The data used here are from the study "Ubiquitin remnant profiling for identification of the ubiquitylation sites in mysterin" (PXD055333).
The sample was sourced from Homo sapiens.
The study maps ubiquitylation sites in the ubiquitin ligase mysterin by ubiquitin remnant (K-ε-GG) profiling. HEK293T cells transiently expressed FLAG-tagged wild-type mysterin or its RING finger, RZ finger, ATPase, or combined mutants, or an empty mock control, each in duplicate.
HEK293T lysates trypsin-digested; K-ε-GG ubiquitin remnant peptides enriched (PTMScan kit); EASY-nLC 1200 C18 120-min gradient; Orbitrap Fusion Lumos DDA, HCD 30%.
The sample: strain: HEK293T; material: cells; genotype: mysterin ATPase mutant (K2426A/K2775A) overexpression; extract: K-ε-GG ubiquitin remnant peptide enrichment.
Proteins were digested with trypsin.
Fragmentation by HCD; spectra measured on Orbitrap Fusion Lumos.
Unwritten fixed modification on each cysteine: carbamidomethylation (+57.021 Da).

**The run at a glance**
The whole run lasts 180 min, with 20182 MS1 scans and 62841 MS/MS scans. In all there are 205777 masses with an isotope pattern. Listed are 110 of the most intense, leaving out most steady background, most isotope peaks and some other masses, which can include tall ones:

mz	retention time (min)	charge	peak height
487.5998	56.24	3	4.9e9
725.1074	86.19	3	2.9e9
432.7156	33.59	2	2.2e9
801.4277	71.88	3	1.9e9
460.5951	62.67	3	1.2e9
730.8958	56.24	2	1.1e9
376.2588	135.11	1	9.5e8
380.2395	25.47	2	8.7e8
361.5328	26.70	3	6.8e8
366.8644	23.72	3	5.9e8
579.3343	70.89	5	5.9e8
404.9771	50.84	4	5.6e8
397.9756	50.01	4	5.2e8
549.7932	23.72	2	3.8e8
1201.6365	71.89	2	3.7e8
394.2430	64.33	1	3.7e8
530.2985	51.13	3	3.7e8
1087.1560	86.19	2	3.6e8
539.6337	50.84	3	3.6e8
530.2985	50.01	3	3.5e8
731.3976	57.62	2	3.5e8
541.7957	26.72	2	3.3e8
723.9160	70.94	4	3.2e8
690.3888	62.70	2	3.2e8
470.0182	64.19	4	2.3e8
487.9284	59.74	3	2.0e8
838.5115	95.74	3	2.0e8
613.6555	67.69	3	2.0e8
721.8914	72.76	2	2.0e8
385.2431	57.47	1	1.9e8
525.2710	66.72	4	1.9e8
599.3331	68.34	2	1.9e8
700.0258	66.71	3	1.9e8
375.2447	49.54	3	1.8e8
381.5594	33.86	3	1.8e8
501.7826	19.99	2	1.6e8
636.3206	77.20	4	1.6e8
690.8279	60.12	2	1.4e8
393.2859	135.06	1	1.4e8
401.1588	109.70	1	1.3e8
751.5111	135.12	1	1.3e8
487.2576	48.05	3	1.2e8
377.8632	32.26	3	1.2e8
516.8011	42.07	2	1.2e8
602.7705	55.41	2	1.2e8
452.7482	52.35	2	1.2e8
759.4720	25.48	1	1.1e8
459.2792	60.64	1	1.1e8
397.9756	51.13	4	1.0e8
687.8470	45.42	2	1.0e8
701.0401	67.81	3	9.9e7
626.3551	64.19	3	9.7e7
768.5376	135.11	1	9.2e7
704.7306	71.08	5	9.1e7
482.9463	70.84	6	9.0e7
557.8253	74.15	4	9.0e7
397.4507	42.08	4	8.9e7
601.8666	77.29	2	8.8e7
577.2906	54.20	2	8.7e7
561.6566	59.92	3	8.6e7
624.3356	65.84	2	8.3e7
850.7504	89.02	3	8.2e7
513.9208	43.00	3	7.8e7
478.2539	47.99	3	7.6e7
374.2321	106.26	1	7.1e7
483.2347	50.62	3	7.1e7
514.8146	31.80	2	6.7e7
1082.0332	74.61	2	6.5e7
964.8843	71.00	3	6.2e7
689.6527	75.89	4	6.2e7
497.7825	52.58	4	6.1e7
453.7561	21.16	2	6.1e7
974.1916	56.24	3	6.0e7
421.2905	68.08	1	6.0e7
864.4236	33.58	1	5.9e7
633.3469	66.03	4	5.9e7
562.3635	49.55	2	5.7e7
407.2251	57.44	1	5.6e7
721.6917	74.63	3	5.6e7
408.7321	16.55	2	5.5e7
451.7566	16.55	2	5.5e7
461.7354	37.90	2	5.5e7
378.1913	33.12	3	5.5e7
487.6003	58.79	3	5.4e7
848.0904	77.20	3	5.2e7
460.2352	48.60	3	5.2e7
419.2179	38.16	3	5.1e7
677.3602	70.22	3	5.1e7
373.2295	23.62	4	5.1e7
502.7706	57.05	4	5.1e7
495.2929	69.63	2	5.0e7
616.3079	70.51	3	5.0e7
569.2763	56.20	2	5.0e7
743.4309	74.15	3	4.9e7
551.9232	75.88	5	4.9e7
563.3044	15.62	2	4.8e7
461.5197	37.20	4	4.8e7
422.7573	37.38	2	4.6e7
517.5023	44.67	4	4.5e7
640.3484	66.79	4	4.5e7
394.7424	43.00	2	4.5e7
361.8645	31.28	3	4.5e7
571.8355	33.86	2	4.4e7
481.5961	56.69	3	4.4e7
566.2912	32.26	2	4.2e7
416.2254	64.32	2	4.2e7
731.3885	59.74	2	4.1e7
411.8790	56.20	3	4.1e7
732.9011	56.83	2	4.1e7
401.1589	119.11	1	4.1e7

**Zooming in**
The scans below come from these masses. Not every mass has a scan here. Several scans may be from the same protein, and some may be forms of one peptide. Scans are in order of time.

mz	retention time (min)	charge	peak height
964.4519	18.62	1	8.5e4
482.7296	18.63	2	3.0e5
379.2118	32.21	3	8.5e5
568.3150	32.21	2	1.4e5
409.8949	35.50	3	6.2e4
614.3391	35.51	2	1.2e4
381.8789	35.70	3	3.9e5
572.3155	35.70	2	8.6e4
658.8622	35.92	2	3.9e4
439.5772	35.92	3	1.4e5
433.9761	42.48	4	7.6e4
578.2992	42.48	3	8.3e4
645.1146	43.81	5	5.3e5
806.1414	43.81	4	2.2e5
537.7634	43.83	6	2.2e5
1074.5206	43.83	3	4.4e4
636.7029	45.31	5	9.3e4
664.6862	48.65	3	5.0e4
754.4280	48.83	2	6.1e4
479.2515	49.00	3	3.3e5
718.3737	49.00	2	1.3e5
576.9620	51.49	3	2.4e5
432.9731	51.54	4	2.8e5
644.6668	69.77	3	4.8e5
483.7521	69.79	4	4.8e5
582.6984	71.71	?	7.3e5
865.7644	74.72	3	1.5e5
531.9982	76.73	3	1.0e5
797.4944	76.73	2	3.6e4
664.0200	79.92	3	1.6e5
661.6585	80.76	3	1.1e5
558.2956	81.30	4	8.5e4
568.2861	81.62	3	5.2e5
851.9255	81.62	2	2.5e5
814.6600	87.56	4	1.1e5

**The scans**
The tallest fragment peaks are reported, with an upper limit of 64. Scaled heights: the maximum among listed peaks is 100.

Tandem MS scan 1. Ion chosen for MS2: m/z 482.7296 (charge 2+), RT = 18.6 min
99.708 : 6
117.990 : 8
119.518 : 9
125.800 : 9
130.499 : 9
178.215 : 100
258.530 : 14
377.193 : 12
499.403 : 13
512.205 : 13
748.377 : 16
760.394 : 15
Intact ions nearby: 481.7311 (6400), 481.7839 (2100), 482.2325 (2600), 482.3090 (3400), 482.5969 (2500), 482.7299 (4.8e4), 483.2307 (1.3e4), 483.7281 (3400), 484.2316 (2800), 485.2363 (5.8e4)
ID: SEEK[+114.0429]AMR
Match confidence: high
Other possibilities: nothing close
Source protein: Pituitary tumor-transforming gene 1 protein-interacting protein (PTTG1IP, P53801)
Assigned peaks:
748.377 → y5
377.193 → y3

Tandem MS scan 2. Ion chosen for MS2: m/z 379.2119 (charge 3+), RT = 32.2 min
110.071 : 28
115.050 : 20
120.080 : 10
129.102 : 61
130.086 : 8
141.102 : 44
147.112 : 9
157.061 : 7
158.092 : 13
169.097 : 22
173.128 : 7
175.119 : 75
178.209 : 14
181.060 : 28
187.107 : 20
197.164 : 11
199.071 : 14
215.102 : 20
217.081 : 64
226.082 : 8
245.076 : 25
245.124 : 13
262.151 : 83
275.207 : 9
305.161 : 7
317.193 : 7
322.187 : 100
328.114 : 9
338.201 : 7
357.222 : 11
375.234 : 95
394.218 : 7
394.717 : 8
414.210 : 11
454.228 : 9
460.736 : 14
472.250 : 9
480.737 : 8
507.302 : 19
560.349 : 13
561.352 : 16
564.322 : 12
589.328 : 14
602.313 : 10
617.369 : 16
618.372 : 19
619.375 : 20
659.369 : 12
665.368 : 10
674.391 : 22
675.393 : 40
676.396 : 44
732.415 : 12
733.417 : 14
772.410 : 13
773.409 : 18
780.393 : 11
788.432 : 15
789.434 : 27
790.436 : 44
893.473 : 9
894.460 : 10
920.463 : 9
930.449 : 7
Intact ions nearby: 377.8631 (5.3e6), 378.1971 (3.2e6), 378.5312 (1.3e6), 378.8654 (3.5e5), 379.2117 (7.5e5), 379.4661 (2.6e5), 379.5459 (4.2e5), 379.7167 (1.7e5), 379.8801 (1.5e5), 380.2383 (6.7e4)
ID: KLDNTK[+114.0429]FR
Match confidence: very high
Other possibilities: nothing close
Source protein: Serine/arginine-rich splicing factor 1 (SRSF1, Q07955)
Assigned peaks:
322.187 → y2
175.119 → y1
158.092 → y1-17
564.322 → y3
665.368 → y4
894.460 → y6
120.080 → imm. F
454.228 → b4-17
472.250 → b7-18^2
305.161 → y2-17

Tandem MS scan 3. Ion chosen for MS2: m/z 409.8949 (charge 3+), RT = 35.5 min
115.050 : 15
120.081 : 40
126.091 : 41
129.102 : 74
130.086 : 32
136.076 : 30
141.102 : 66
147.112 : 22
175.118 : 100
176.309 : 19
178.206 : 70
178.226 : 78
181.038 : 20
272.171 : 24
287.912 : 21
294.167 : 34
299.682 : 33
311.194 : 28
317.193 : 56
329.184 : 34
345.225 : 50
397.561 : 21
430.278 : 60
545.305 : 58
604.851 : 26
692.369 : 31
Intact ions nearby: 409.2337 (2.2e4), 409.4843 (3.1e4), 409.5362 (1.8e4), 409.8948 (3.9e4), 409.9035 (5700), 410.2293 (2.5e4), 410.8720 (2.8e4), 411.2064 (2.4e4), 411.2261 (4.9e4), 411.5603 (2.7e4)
ID: RHK[+114.0429]FDLAAR
Match confidence: very high
Other possibilities: nothing close
Source protein: Probable E3 ubiquitin-protein ligase HERC1 (HERC1, Q15751)
Assigned peaks:
175.118 → y1
430.278 → y4
545.305 → y5
317.193 → y3
120.081 → imm. F
294.167 → b2
692.369 → y6

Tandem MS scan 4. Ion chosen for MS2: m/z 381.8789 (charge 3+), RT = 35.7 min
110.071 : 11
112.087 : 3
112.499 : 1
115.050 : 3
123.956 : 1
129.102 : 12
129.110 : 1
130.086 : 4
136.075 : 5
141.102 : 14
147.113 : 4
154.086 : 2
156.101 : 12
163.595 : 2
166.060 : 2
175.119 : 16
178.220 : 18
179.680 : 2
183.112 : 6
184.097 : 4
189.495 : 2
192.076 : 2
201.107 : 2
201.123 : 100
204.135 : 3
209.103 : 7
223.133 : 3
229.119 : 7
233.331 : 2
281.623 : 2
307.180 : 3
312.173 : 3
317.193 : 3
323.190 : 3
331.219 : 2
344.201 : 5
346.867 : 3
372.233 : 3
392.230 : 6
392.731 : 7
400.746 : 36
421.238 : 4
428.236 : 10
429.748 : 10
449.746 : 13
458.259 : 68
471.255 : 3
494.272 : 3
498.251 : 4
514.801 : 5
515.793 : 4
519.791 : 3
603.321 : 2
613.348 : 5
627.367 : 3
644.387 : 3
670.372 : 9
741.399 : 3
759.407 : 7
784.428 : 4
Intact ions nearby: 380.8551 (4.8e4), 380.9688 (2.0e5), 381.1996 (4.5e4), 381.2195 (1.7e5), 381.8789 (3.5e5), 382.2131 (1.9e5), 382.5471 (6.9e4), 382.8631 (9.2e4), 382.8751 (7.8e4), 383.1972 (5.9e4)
ID: DIDLK[+114.0429]NRR
Match confidence: very high
Other possibilities: nothing close
Source protein: Serine/arginine-rich splicing factor 1 (SRSF1, Q07955)
Assigned peaks:
201.123 → a2
458.259 → y6^2
400.746 → y5^2
175.119 → y1
449.746 → y6-17^2
428.236 → y3-17
670.372 → y4-17
229.119 → b2
392.230 → y5-17^2
514.801 → y7^2
344.201 → y4^2
112.087 → imm. R-17
223.133 → y3^2
471.255 → int. DLK[+114.0429]
331.219 → y2

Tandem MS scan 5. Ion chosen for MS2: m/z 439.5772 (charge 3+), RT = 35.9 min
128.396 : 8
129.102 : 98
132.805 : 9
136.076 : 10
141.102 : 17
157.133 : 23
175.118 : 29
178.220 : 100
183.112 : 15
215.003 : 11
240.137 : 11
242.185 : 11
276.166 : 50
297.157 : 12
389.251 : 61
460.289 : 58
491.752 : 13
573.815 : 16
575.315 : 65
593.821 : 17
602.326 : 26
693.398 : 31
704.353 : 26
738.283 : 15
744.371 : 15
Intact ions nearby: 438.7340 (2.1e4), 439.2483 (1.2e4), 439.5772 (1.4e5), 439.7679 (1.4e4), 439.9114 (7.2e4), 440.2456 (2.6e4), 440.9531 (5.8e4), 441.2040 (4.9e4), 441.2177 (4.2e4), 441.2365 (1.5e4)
ID: LKEK[+114.0429]EDALTR
Match confidence: high
Other possibilities: LK[+114.0429]EKEDALTR - very low
Same sequence; the site is what is uncertain.
Source protein: DnaJ homolog subfamily C member 1 (DNAJC1, Q96KC8)
Assigned peaks for the first candidate:
575.315 → y5
389.251 → y3
460.289 → y4
276.166 → y2
175.118 → y1
704.353 → y6
602.326 → y9^2
242.185 → b2

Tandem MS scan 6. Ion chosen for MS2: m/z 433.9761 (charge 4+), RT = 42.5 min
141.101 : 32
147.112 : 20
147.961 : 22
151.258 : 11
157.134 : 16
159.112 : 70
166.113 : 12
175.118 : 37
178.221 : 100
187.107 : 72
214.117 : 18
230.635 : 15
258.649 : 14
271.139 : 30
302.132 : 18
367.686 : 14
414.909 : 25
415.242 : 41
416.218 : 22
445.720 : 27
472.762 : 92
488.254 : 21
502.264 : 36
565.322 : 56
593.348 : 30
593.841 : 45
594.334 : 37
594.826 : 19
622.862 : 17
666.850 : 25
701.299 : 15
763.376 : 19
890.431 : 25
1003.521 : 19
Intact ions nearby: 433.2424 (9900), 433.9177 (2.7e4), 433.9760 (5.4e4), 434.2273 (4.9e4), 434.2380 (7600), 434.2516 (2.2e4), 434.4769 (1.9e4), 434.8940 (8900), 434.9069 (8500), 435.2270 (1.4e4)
ID: SVDVSK[+114.0429]LGASEKNER
Match confidence: high
Other possibilities: nothing close
Source protein: DnaJ homolog subfamily C member 1 (DNAJC1, Q96KC8)
Assigned peaks:
187.107 → b2
159.112 → a2
175.118 → y1
502.264 → y9^2
445.720 → y8^2
666.850 → y11^2
890.431 → y8
1003.521 → y9
302.132 → b3

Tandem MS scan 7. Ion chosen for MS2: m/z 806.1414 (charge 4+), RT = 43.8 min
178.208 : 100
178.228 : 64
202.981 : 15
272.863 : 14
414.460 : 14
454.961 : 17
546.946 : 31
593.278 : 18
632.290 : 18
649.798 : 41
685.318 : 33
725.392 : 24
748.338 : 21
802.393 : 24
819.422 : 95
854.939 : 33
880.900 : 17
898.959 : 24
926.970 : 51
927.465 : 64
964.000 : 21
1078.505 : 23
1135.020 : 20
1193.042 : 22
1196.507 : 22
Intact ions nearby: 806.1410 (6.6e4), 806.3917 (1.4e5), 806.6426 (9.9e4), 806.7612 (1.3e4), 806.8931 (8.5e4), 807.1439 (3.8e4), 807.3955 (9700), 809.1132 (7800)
ID: RKPEDVLDDDDAGSAPLK[+114.0429]SSGQHQNDKGK
Match confidence: very low
Other possibilities: RKPEDVLDDDDAGSAPLKSSGQHQNDKGK[+114.0429] - very low; RKPEDVLDDDDAGSAPLKSSGQHQNDK[+114.0429]GK - very low
Same sequence; the site is what is uncertain.
Source protein: Basigin (BSG, P35613)
Assigned peaks for the first candidate:
819.422 → y14^2
927.465 → y17^2 M+1
926.970 → y17^2
649.798 → b11^2
854.939 → y15^2
685.318 → b12^2
725.392 → b6
748.338 → b14-18^2
1135.020 → y21^2
593.278 → y11^2

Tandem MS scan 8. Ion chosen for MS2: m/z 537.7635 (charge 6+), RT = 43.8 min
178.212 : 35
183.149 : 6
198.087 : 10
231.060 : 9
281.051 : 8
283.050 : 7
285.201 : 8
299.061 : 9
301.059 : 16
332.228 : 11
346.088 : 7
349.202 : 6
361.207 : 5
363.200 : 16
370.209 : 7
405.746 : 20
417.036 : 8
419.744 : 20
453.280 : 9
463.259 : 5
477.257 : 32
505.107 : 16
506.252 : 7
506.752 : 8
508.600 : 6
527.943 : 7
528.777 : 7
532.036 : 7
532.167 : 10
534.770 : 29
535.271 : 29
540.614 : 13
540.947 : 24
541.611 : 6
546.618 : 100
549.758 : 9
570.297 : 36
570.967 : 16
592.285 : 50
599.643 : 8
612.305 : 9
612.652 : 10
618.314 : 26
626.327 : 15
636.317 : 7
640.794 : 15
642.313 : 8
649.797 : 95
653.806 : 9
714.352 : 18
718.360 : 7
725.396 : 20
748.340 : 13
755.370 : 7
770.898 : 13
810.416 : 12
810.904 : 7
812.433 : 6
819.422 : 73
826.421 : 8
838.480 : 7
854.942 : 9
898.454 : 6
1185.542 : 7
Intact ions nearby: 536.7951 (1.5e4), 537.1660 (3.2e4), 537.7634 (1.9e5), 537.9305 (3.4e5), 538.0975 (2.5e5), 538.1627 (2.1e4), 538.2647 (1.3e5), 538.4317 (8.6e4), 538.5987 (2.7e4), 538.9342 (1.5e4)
ID: RKPEDVLDDDDAGSAPLK[+114.0429]SSGQHQNDKGK
Match confidence: very high
Other possibilities: nothing close
Source protein: Basigin (BSG, P35613)
Assigned peaks:
546.618 → y14^3
649.797 → b11^2
819.422 → y14^2
592.285 → b10^2
570.297 → y15^3
477.257 → b8^2
535.271 → b9^2 M+1
534.770 → b9^2
618.314 → y17^3
419.744 → b7^2
725.396 → b6
714.352 → y12^2
363.200 → b6^2
640.794 → b11-18^2
626.327 → b5
770.898 → y13^2
748.340 → b14-18^2
810.416 → y14-18^2
332.228 → y3
854.942 → y15^2
231.060 → int. DD
453.280 → int. PLK[+114.0429]
285.201 → b2
826.421 → y7
506.752 → y9^2 M+1
810.904 → y14-17^2
838.480 → b7
506.252 → y9^2
346.088 → int. DDD
898.454 → y16^2

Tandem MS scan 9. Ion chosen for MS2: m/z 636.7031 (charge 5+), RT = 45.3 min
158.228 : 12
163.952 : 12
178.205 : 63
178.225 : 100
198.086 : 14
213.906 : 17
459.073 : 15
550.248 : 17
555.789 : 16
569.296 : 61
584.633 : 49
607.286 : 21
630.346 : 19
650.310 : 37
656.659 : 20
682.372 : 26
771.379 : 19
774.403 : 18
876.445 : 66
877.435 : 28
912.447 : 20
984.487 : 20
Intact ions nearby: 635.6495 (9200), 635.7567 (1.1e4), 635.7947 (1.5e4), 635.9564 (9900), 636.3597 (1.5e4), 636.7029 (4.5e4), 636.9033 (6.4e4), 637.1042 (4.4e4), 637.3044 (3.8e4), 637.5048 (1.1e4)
ID: KPEDVLDDDDAGSAPLK[+114.0429]SSGQHQNDK[+114.0429]GK
Match confidence: very low
Other possibilities: KPEDVLDDDDAGSAPLK[+114.0429]SSGQHQNDKGK[+114.0429] - very low
Same sequence; the site is what is uncertain.
Source protein: Basigin (BSG, P35613), if the peptide is right
Assigned peaks for the first candidate:
876.445 → y14^2
569.296 → b5
584.633 → y14^3
650.310 → y11^2
771.379 → y12^2

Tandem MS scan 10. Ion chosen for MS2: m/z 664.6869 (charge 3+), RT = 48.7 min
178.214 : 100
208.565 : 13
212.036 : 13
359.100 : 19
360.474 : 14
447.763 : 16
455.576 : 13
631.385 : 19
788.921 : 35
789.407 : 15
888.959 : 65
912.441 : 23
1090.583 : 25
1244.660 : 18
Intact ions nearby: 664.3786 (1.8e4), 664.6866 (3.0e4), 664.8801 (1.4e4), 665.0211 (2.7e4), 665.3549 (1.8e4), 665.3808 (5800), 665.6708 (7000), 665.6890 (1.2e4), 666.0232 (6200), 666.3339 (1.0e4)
ID: SKAELMEISEDKTK[+114.0429]IR
Match confidence: moderate
Other possibilities: SKAELMEISEDK[+114.0429]TKIR - very low
Same sequence; the site is what is uncertain.
Source protein: Lupus La protein (SSB, P05455)
Assigned peaks for the first candidate:
888.959 → y14^2
788.921 → y12^2
1090.583 → y8
631.385 → y4

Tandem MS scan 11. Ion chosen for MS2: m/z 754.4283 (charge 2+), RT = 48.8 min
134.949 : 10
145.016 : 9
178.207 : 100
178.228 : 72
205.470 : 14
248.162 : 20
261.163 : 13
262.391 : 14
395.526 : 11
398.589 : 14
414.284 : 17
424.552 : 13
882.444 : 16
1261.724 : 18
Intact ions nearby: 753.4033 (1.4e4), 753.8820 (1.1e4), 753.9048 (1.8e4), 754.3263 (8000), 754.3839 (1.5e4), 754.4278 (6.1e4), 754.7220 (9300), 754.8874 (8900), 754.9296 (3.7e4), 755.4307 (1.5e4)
ID: K[+114.0429]AALKTASDFITK
Match confidence: very low
Other possibilities: KAALK[+114.0429]TASDFITK - very low
Same sequence; the site is what is uncertain.
Source protein: Gelsolin (GSN, P06396), if the peptide is right
Assigned peaks for the first candidate:
248.162 → y2
882.444 → y8

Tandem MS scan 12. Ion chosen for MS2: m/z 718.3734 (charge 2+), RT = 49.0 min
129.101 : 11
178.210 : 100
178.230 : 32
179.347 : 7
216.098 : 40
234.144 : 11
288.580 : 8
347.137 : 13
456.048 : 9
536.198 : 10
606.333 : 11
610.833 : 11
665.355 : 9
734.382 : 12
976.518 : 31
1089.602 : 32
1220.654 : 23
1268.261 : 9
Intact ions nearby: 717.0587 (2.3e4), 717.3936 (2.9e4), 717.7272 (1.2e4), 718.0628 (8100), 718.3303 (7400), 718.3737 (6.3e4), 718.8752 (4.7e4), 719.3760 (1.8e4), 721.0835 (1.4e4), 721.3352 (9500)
ID: SQMLK[+114.0429]QMQLSK
Match confidence: very high
Other possibilities: nothing close
Source protein: Solute carrier family 12 member 7 (SLC12A7, Q9Y666)
Assigned peaks:
216.098 → b2
1089.602 → y8
976.518 → y7
1220.654 → y9
347.137 → b3
734.382 → y6
234.144 → y2
129.101 → y1-18
610.833 → y9^2
606.333 → y5

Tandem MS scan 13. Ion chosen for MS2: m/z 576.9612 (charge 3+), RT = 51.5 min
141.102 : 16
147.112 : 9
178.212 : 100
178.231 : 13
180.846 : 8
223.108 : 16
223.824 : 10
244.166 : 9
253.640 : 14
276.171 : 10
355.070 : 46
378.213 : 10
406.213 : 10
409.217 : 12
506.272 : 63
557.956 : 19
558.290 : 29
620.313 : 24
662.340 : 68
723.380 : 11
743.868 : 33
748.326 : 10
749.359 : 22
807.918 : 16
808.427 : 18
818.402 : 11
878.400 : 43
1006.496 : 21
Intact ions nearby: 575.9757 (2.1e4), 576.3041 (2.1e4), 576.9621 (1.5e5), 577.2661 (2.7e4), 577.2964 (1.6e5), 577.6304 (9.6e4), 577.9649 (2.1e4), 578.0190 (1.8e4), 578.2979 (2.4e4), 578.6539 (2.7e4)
ID: K[+114.0429]YGLFKEENPYAR
Match confidence: very high
Other possibilities: nothing close
Source protein: Pituitary tumor-transforming gene 1 protein-interacting protein (PTTG1IP, P53801)
Assigned peaks:
662.340 → y11^2
506.272 → y4
878.400 → y7
743.868 → y12^2
620.313 → y5
749.359 → y6
1006.496 → y8
253.640 → y4^2
409.217 → y3
723.380 → b5
378.213 → a2
276.171 → int. FK
406.213 → b2

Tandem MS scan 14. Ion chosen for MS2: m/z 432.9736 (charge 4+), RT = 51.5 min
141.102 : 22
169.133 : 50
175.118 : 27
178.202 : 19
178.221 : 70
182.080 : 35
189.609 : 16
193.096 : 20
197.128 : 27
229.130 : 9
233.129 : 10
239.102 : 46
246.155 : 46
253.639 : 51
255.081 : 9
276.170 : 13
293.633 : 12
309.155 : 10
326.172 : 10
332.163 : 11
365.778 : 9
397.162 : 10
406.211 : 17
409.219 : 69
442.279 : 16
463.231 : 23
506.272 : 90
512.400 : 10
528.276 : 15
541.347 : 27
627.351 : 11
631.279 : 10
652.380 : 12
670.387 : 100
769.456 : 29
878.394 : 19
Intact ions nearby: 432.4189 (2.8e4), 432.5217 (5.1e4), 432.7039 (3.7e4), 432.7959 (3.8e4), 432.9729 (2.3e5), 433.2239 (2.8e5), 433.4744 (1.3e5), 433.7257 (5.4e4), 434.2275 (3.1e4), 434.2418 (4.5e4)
Same neutral mass as scan 13, in a different charge state and at about the same time. Shared peaks include scan 13's b2, y3, y4, y4^2 and y7.
ID: K[+114.0429]YGLFKEENPYAR
Match confidence: high
Other possibilities: nothing close
Source protein: Pituitary tumor-transforming gene 1 protein-interacting protein (PTTG1IP, P53801)
Assigned peaks:
506.272 → y4
409.219 → y3
253.639 → y4^2
246.155 → y2
175.118 → y1
463.231 → b3
878.394 → y7
406.211 → b2
332.163 → int. PYA
229.130 → y2-17

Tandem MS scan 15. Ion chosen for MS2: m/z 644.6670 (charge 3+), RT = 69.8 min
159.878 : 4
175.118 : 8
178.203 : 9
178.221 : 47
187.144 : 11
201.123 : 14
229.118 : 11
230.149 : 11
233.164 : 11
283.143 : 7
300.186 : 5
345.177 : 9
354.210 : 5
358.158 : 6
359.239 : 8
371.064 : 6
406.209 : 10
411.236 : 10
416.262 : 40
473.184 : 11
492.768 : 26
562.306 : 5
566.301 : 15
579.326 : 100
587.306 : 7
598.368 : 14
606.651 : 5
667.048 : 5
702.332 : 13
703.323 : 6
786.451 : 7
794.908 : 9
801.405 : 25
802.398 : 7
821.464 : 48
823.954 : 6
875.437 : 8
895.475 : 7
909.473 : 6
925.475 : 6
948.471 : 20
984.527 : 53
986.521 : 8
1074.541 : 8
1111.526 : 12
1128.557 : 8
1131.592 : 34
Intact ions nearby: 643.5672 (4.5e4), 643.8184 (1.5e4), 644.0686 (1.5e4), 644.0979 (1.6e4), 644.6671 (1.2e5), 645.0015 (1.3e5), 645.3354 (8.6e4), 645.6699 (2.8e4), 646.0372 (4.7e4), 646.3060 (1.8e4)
ID: TKDIEDVFYK[+114.0429]YGAIR
Match confidence: very high
Other possibilities: nothing close
Source protein: Serine/arginine-rich splicing factor 1 (SRSF1, Q07955)
Assigned peaks:
579.326 → y5
984.527 → y7
821.464 → y6
416.262 → y4
1131.592 → y8
492.768 → y7^2
801.405 → b7
948.471 → b8
566.301 → y8^2
201.123 → int. DI-28
702.332 → b6
1111.526 → b9
229.118 → int. DI
230.149 → b2
406.209 → int. YK[+114.0429]
411.236 → y6^2
345.177 → b3
175.118 → y1
359.239 → y3
587.306 → b5

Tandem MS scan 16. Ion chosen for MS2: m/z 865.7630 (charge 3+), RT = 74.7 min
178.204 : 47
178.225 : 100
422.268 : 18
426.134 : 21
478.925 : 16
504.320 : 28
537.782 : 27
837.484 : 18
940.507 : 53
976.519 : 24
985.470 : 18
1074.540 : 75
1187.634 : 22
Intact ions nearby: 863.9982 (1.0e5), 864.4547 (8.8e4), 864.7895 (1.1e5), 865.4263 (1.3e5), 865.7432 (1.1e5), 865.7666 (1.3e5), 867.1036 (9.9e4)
ID: M[+15.9949]DYPK[+114.0429]QTQVSVLPEGGETPLFK selected as M+1
Match confidence: low
Other possibilities: nothing close
Source protein: Gelsolin (GSN, P06396), if the peptide is right
Assigned peaks:
504.320 → y4
537.782 → y10^2
1187.634 → y11
426.134 → b3

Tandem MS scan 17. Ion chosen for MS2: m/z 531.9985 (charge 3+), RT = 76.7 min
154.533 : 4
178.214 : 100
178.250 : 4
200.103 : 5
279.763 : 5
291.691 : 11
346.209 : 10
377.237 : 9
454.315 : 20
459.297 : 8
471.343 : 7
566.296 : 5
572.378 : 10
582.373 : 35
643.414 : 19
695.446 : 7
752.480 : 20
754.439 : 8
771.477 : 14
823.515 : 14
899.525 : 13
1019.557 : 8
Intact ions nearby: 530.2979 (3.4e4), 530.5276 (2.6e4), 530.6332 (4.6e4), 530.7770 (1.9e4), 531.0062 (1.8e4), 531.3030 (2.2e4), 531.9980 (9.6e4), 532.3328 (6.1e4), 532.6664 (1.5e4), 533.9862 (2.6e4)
ID: RLAIQLGAQALLGAAK
Match confidence: very high
Other possibilities: nothing close
Source protein: Pyrroline-5-carboxylate reductase 2 (PYCR2, Q96C36)
Assigned peaks:
582.373 → b5
454.315 → b4
752.480 → b7
643.414 → y7
771.477 → y8
823.515 → b8
899.525 → y10
291.691 → b5^2
346.209 → y4
572.378 → y6
459.297 → y5
754.439 → y8-17
200.103 → int. AQ

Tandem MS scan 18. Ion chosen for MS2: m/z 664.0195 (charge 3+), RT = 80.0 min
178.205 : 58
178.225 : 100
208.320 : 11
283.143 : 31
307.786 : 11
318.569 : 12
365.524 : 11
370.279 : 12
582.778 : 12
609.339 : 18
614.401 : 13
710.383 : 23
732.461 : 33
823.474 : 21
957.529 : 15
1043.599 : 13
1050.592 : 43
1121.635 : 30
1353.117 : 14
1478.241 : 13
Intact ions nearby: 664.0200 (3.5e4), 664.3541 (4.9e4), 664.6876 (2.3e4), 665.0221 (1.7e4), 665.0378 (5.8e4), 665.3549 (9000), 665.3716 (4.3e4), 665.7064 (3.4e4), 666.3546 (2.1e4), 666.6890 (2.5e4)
ID: FYAYNPLAGGLLTGK[+114.0429]YK
Match confidence: high
Other possibilities: nothing close
Source protein: Aflatoxin B1 aldehyde reductase member 2 (AKR7A2, O43488) (or a close relative)
Assigned peaks:
1050.592 → y9
283.143 → a2
1121.635 → y10
710.383 → y5
823.474 → y6
609.339 → y4

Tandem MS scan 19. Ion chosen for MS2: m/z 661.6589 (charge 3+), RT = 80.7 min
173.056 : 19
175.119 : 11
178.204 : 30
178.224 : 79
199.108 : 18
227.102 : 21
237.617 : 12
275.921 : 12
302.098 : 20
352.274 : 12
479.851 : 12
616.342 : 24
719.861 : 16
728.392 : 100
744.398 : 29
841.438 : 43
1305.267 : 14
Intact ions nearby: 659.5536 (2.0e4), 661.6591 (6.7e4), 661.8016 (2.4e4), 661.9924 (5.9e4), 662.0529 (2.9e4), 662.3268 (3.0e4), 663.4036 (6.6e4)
ID: DGEPEPMQK[+114.0429]LQDLVNR
Match confidence: high
Other possibilities: nothing close
Source protein: Retinoblastoma-binding protein 5 (RBBP5, Q15291)
Assigned peaks:
728.392 → y11^2
841.438 → y13^2
744.398 → y6
616.342 → y5
227.102 → int. EP
302.098 → b3
173.056 → b2
199.108 → int. EP-28
175.119 → y1

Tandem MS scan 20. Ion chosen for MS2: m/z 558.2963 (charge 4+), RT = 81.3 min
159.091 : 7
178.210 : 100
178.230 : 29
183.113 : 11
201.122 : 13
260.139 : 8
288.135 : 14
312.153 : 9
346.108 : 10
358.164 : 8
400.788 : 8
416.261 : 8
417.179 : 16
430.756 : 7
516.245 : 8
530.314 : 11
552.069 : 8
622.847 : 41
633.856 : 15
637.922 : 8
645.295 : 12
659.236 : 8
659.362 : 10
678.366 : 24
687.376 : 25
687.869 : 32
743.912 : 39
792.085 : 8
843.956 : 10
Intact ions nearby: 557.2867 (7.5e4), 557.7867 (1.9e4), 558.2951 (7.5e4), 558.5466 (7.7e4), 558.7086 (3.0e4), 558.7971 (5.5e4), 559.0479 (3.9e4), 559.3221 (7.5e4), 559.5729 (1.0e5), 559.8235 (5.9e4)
ID: EVTWEVLEGEVEKEALK[+114.0429]K
Match confidence: low
Other possibilities: EVTWEVLEGEVEK[+114.0429]EALKK - low; EVTWEVLEGEVEKEALKK[+114.0429] - very low
Same sequence; the site is what is uncertain.
Source protein: Lupus La protein (SSB, P05455)
Assigned peaks for the first candidate:
622.847 → y10^2
743.912 → y12^2
687.376 → y11^2
678.366 → y11-18^2
417.179 → int. TWE
201.122 → a2
645.295 → b5
312.153 → b3-18
358.164 → int. EVE
516.245 → b4
159.091 → imm. W

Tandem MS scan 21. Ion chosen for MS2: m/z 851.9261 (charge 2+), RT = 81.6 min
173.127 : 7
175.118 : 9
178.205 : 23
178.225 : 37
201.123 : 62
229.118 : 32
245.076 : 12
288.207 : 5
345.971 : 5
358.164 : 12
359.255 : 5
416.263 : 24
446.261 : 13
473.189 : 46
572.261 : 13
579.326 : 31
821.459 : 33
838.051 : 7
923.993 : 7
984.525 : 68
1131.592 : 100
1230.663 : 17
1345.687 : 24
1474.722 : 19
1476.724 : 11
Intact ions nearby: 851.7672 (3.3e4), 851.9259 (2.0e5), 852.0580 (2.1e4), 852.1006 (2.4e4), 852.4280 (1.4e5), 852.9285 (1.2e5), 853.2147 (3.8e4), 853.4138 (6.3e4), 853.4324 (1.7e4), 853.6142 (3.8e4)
Against scan 15, this peptide measures about 229.14 Da lighter. Shared peaks include scan 15's y1, y4, y5, y6, y7 and y8. Shifted by that mass: that scan's b5 to 358.164 (b3 here), b6 to 473.189 (b4 here), b7 to 572.261 (b5 here).
ID: DIEDVFYK[+114.0429]YGAIR
Match confidence: very high
Other possibilities: nothing close
Source protein: Serine/arginine-rich splicing factor 1 (SRSF1, Q07955)
Assigned peaks:
1131.592 → y8
984.525 → y7
201.123 → a2
473.189 → b4
821.459 → y6
229.118 → b2
579.326 → y5
416.263 → y4
1345.687 → y10
1474.722 → y11
1230.663 → y9
572.261 → b5
245.076 → int. ED
358.164 → b3
175.118 → y1
288.207 → y2

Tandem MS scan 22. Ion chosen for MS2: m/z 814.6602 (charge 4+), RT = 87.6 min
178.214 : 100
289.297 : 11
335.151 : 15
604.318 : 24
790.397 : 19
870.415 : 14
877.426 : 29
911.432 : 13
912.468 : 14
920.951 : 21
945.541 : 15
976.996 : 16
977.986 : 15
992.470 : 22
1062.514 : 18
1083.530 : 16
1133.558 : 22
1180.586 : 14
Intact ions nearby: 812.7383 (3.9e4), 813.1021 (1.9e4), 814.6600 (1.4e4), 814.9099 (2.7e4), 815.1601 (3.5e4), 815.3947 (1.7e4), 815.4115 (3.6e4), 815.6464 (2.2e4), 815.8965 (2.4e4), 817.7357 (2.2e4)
ID: LHNLAQFEGGESK[+114.0429]VNTLVAAANSLDNLCR
Match confidence: low
Other possibilities: nothing close
Source protein: Transformation/transcription domain-associated protein (TRRAP, Q9Y4A5), if the peptide is right
Assigned peaks:
877.426 → y7
1133.558 → y10
790.397 → y6
1062.514 → y9
976.996 → b17^2
335.151 → y2
911.432 → b16-18^2

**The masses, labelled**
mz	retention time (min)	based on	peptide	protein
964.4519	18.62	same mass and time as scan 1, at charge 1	SEEK[+114.0429]AMR	PTTG1IP
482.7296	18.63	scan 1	SEEK[+114.0429]AMR	PTTG1IP
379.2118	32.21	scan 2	KLDNTK[+114.0429]FR	SRSF1
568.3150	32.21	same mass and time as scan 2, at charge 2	KLDNTK[+114.0429]FR	SRSF1
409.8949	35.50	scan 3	RHK[+114.0429]FDLAAR	HERC1
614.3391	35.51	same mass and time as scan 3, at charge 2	RHK[+114.0429]FDLAAR	HERC1
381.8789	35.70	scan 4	DIDLK[+114.0429]NRR	SRSF1
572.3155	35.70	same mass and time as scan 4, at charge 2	DIDLK[+114.0429]NRR	SRSF1
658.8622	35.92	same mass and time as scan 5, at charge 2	LKEK[+114.0429]EDALTR (site uncertain)	DNAJC1
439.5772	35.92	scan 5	LKEK[+114.0429]EDALTR (site uncertain)	DNAJC1
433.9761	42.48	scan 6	SVDVSK[+114.0429]LGASEKNER	DNAJC1
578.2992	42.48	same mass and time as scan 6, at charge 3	SVDVSK[+114.0429]LGASEKNER	DNAJC1
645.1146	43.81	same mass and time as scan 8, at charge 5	RKPEDVLDDDDAGSAPLK[+114.0429]SSGQHQNDKGK	BSG
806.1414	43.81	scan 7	RKPEDVLDDDDAGSAPLK[+114.0429]SSGQHQNDKGK (site uncertain)	BSG
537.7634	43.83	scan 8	RKPEDVLDDDDAGSAPLK[+114.0429]SSGQHQNDKGK	BSG
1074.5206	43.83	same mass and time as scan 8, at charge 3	RKPEDVLDDDDAGSAPLK[+114.0429]SSGQHQNDKGK	BSG
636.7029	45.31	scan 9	KPEDVLDDDDAGSAPLK[+114.0429]SSGQHQNDK[+114.0429]GK (only a guess)	BSG, if the peptide is right
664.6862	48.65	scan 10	SKAELMEISEDKTK[+114.0429]IR (site uncertain)	SSB
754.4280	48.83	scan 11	K[+114.0429]AALKTASDFITK (only a guess)	GSN, if the peptide is right
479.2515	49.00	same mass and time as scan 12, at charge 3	SQMLK[+114.0429]QMQLSK	SLC12A7
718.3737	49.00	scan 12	SQMLK[+114.0429]QMQLSK	SLC12A7
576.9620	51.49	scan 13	K[+114.0429]YGLFKEENPYAR	PTTG1IP
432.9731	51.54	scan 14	K[+114.0429]YGLFKEENPYAR	PTTG1IP
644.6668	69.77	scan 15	TKDIEDVFYK[+114.0429]YGAIR	SRSF1
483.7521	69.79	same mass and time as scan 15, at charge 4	TKDIEDVFYK[+114.0429]YGAIR	SRSF1
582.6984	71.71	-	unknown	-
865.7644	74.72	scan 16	M[+15.9949]DYPK[+114.0429]QTQVSVLPEGGETPLFK selected as M+1 (uncertain)	GSN, if the peptide is right
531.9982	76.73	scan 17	RLAIQLGAQALLGAAK	PYCR2
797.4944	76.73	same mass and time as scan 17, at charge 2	RLAIQLGAQALLGAAK	PYCR2
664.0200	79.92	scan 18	FYAYNPLAGGLLTGK[+114.0429]YK	AKR7A2 (or a close relative)
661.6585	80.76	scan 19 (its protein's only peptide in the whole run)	DGEPEPMQK[+114.0429]LQDLVNR	RBBP5 (rests on one peptide)
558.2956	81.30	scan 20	EVTWEVLEGEVEKEALK[+114.0429]K (site uncertain)	SSB
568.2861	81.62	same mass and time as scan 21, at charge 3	DIEDVFYK[+114.0429]YGAIR	SRSF1
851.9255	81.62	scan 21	DIEDVFYK[+114.0429]YGAIR	SRSF1
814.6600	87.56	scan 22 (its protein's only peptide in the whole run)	LHNLAQFEGGESK[+114.0429]VNTLVAAANSLDNLCR (uncertain)	TRRAP, if the peptide is right (rests on one peptide)

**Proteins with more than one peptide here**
- Scans 1, 13 and 14: 2 peptides of Pituitary tumor-transforming gene 1 protein-interacting protein (PTTG1IP, P53801). These scans cover residues 132-138 and 164-176 of its 180 residues.
- Scans 2, 4, 15 and 21: 4 peptides of Serine/arginine-rich splicing factor 1 (SRSF1, Q07955). These scans cover residues 29-51 and 174-181 of its 248 residues.
- Scans 5 and 6: 2 peptides of DnaJ homolog subfamily C member 1 (DNAJC1, Q96KC8). These scans cover residues 198-212 and 257-266 of its 554 residues.
- Scans 10 and 20: 2 peptides of Lupus La protein (SSB, P05455). These scans cover residues 75-90 and 300-317 of its 408 residues.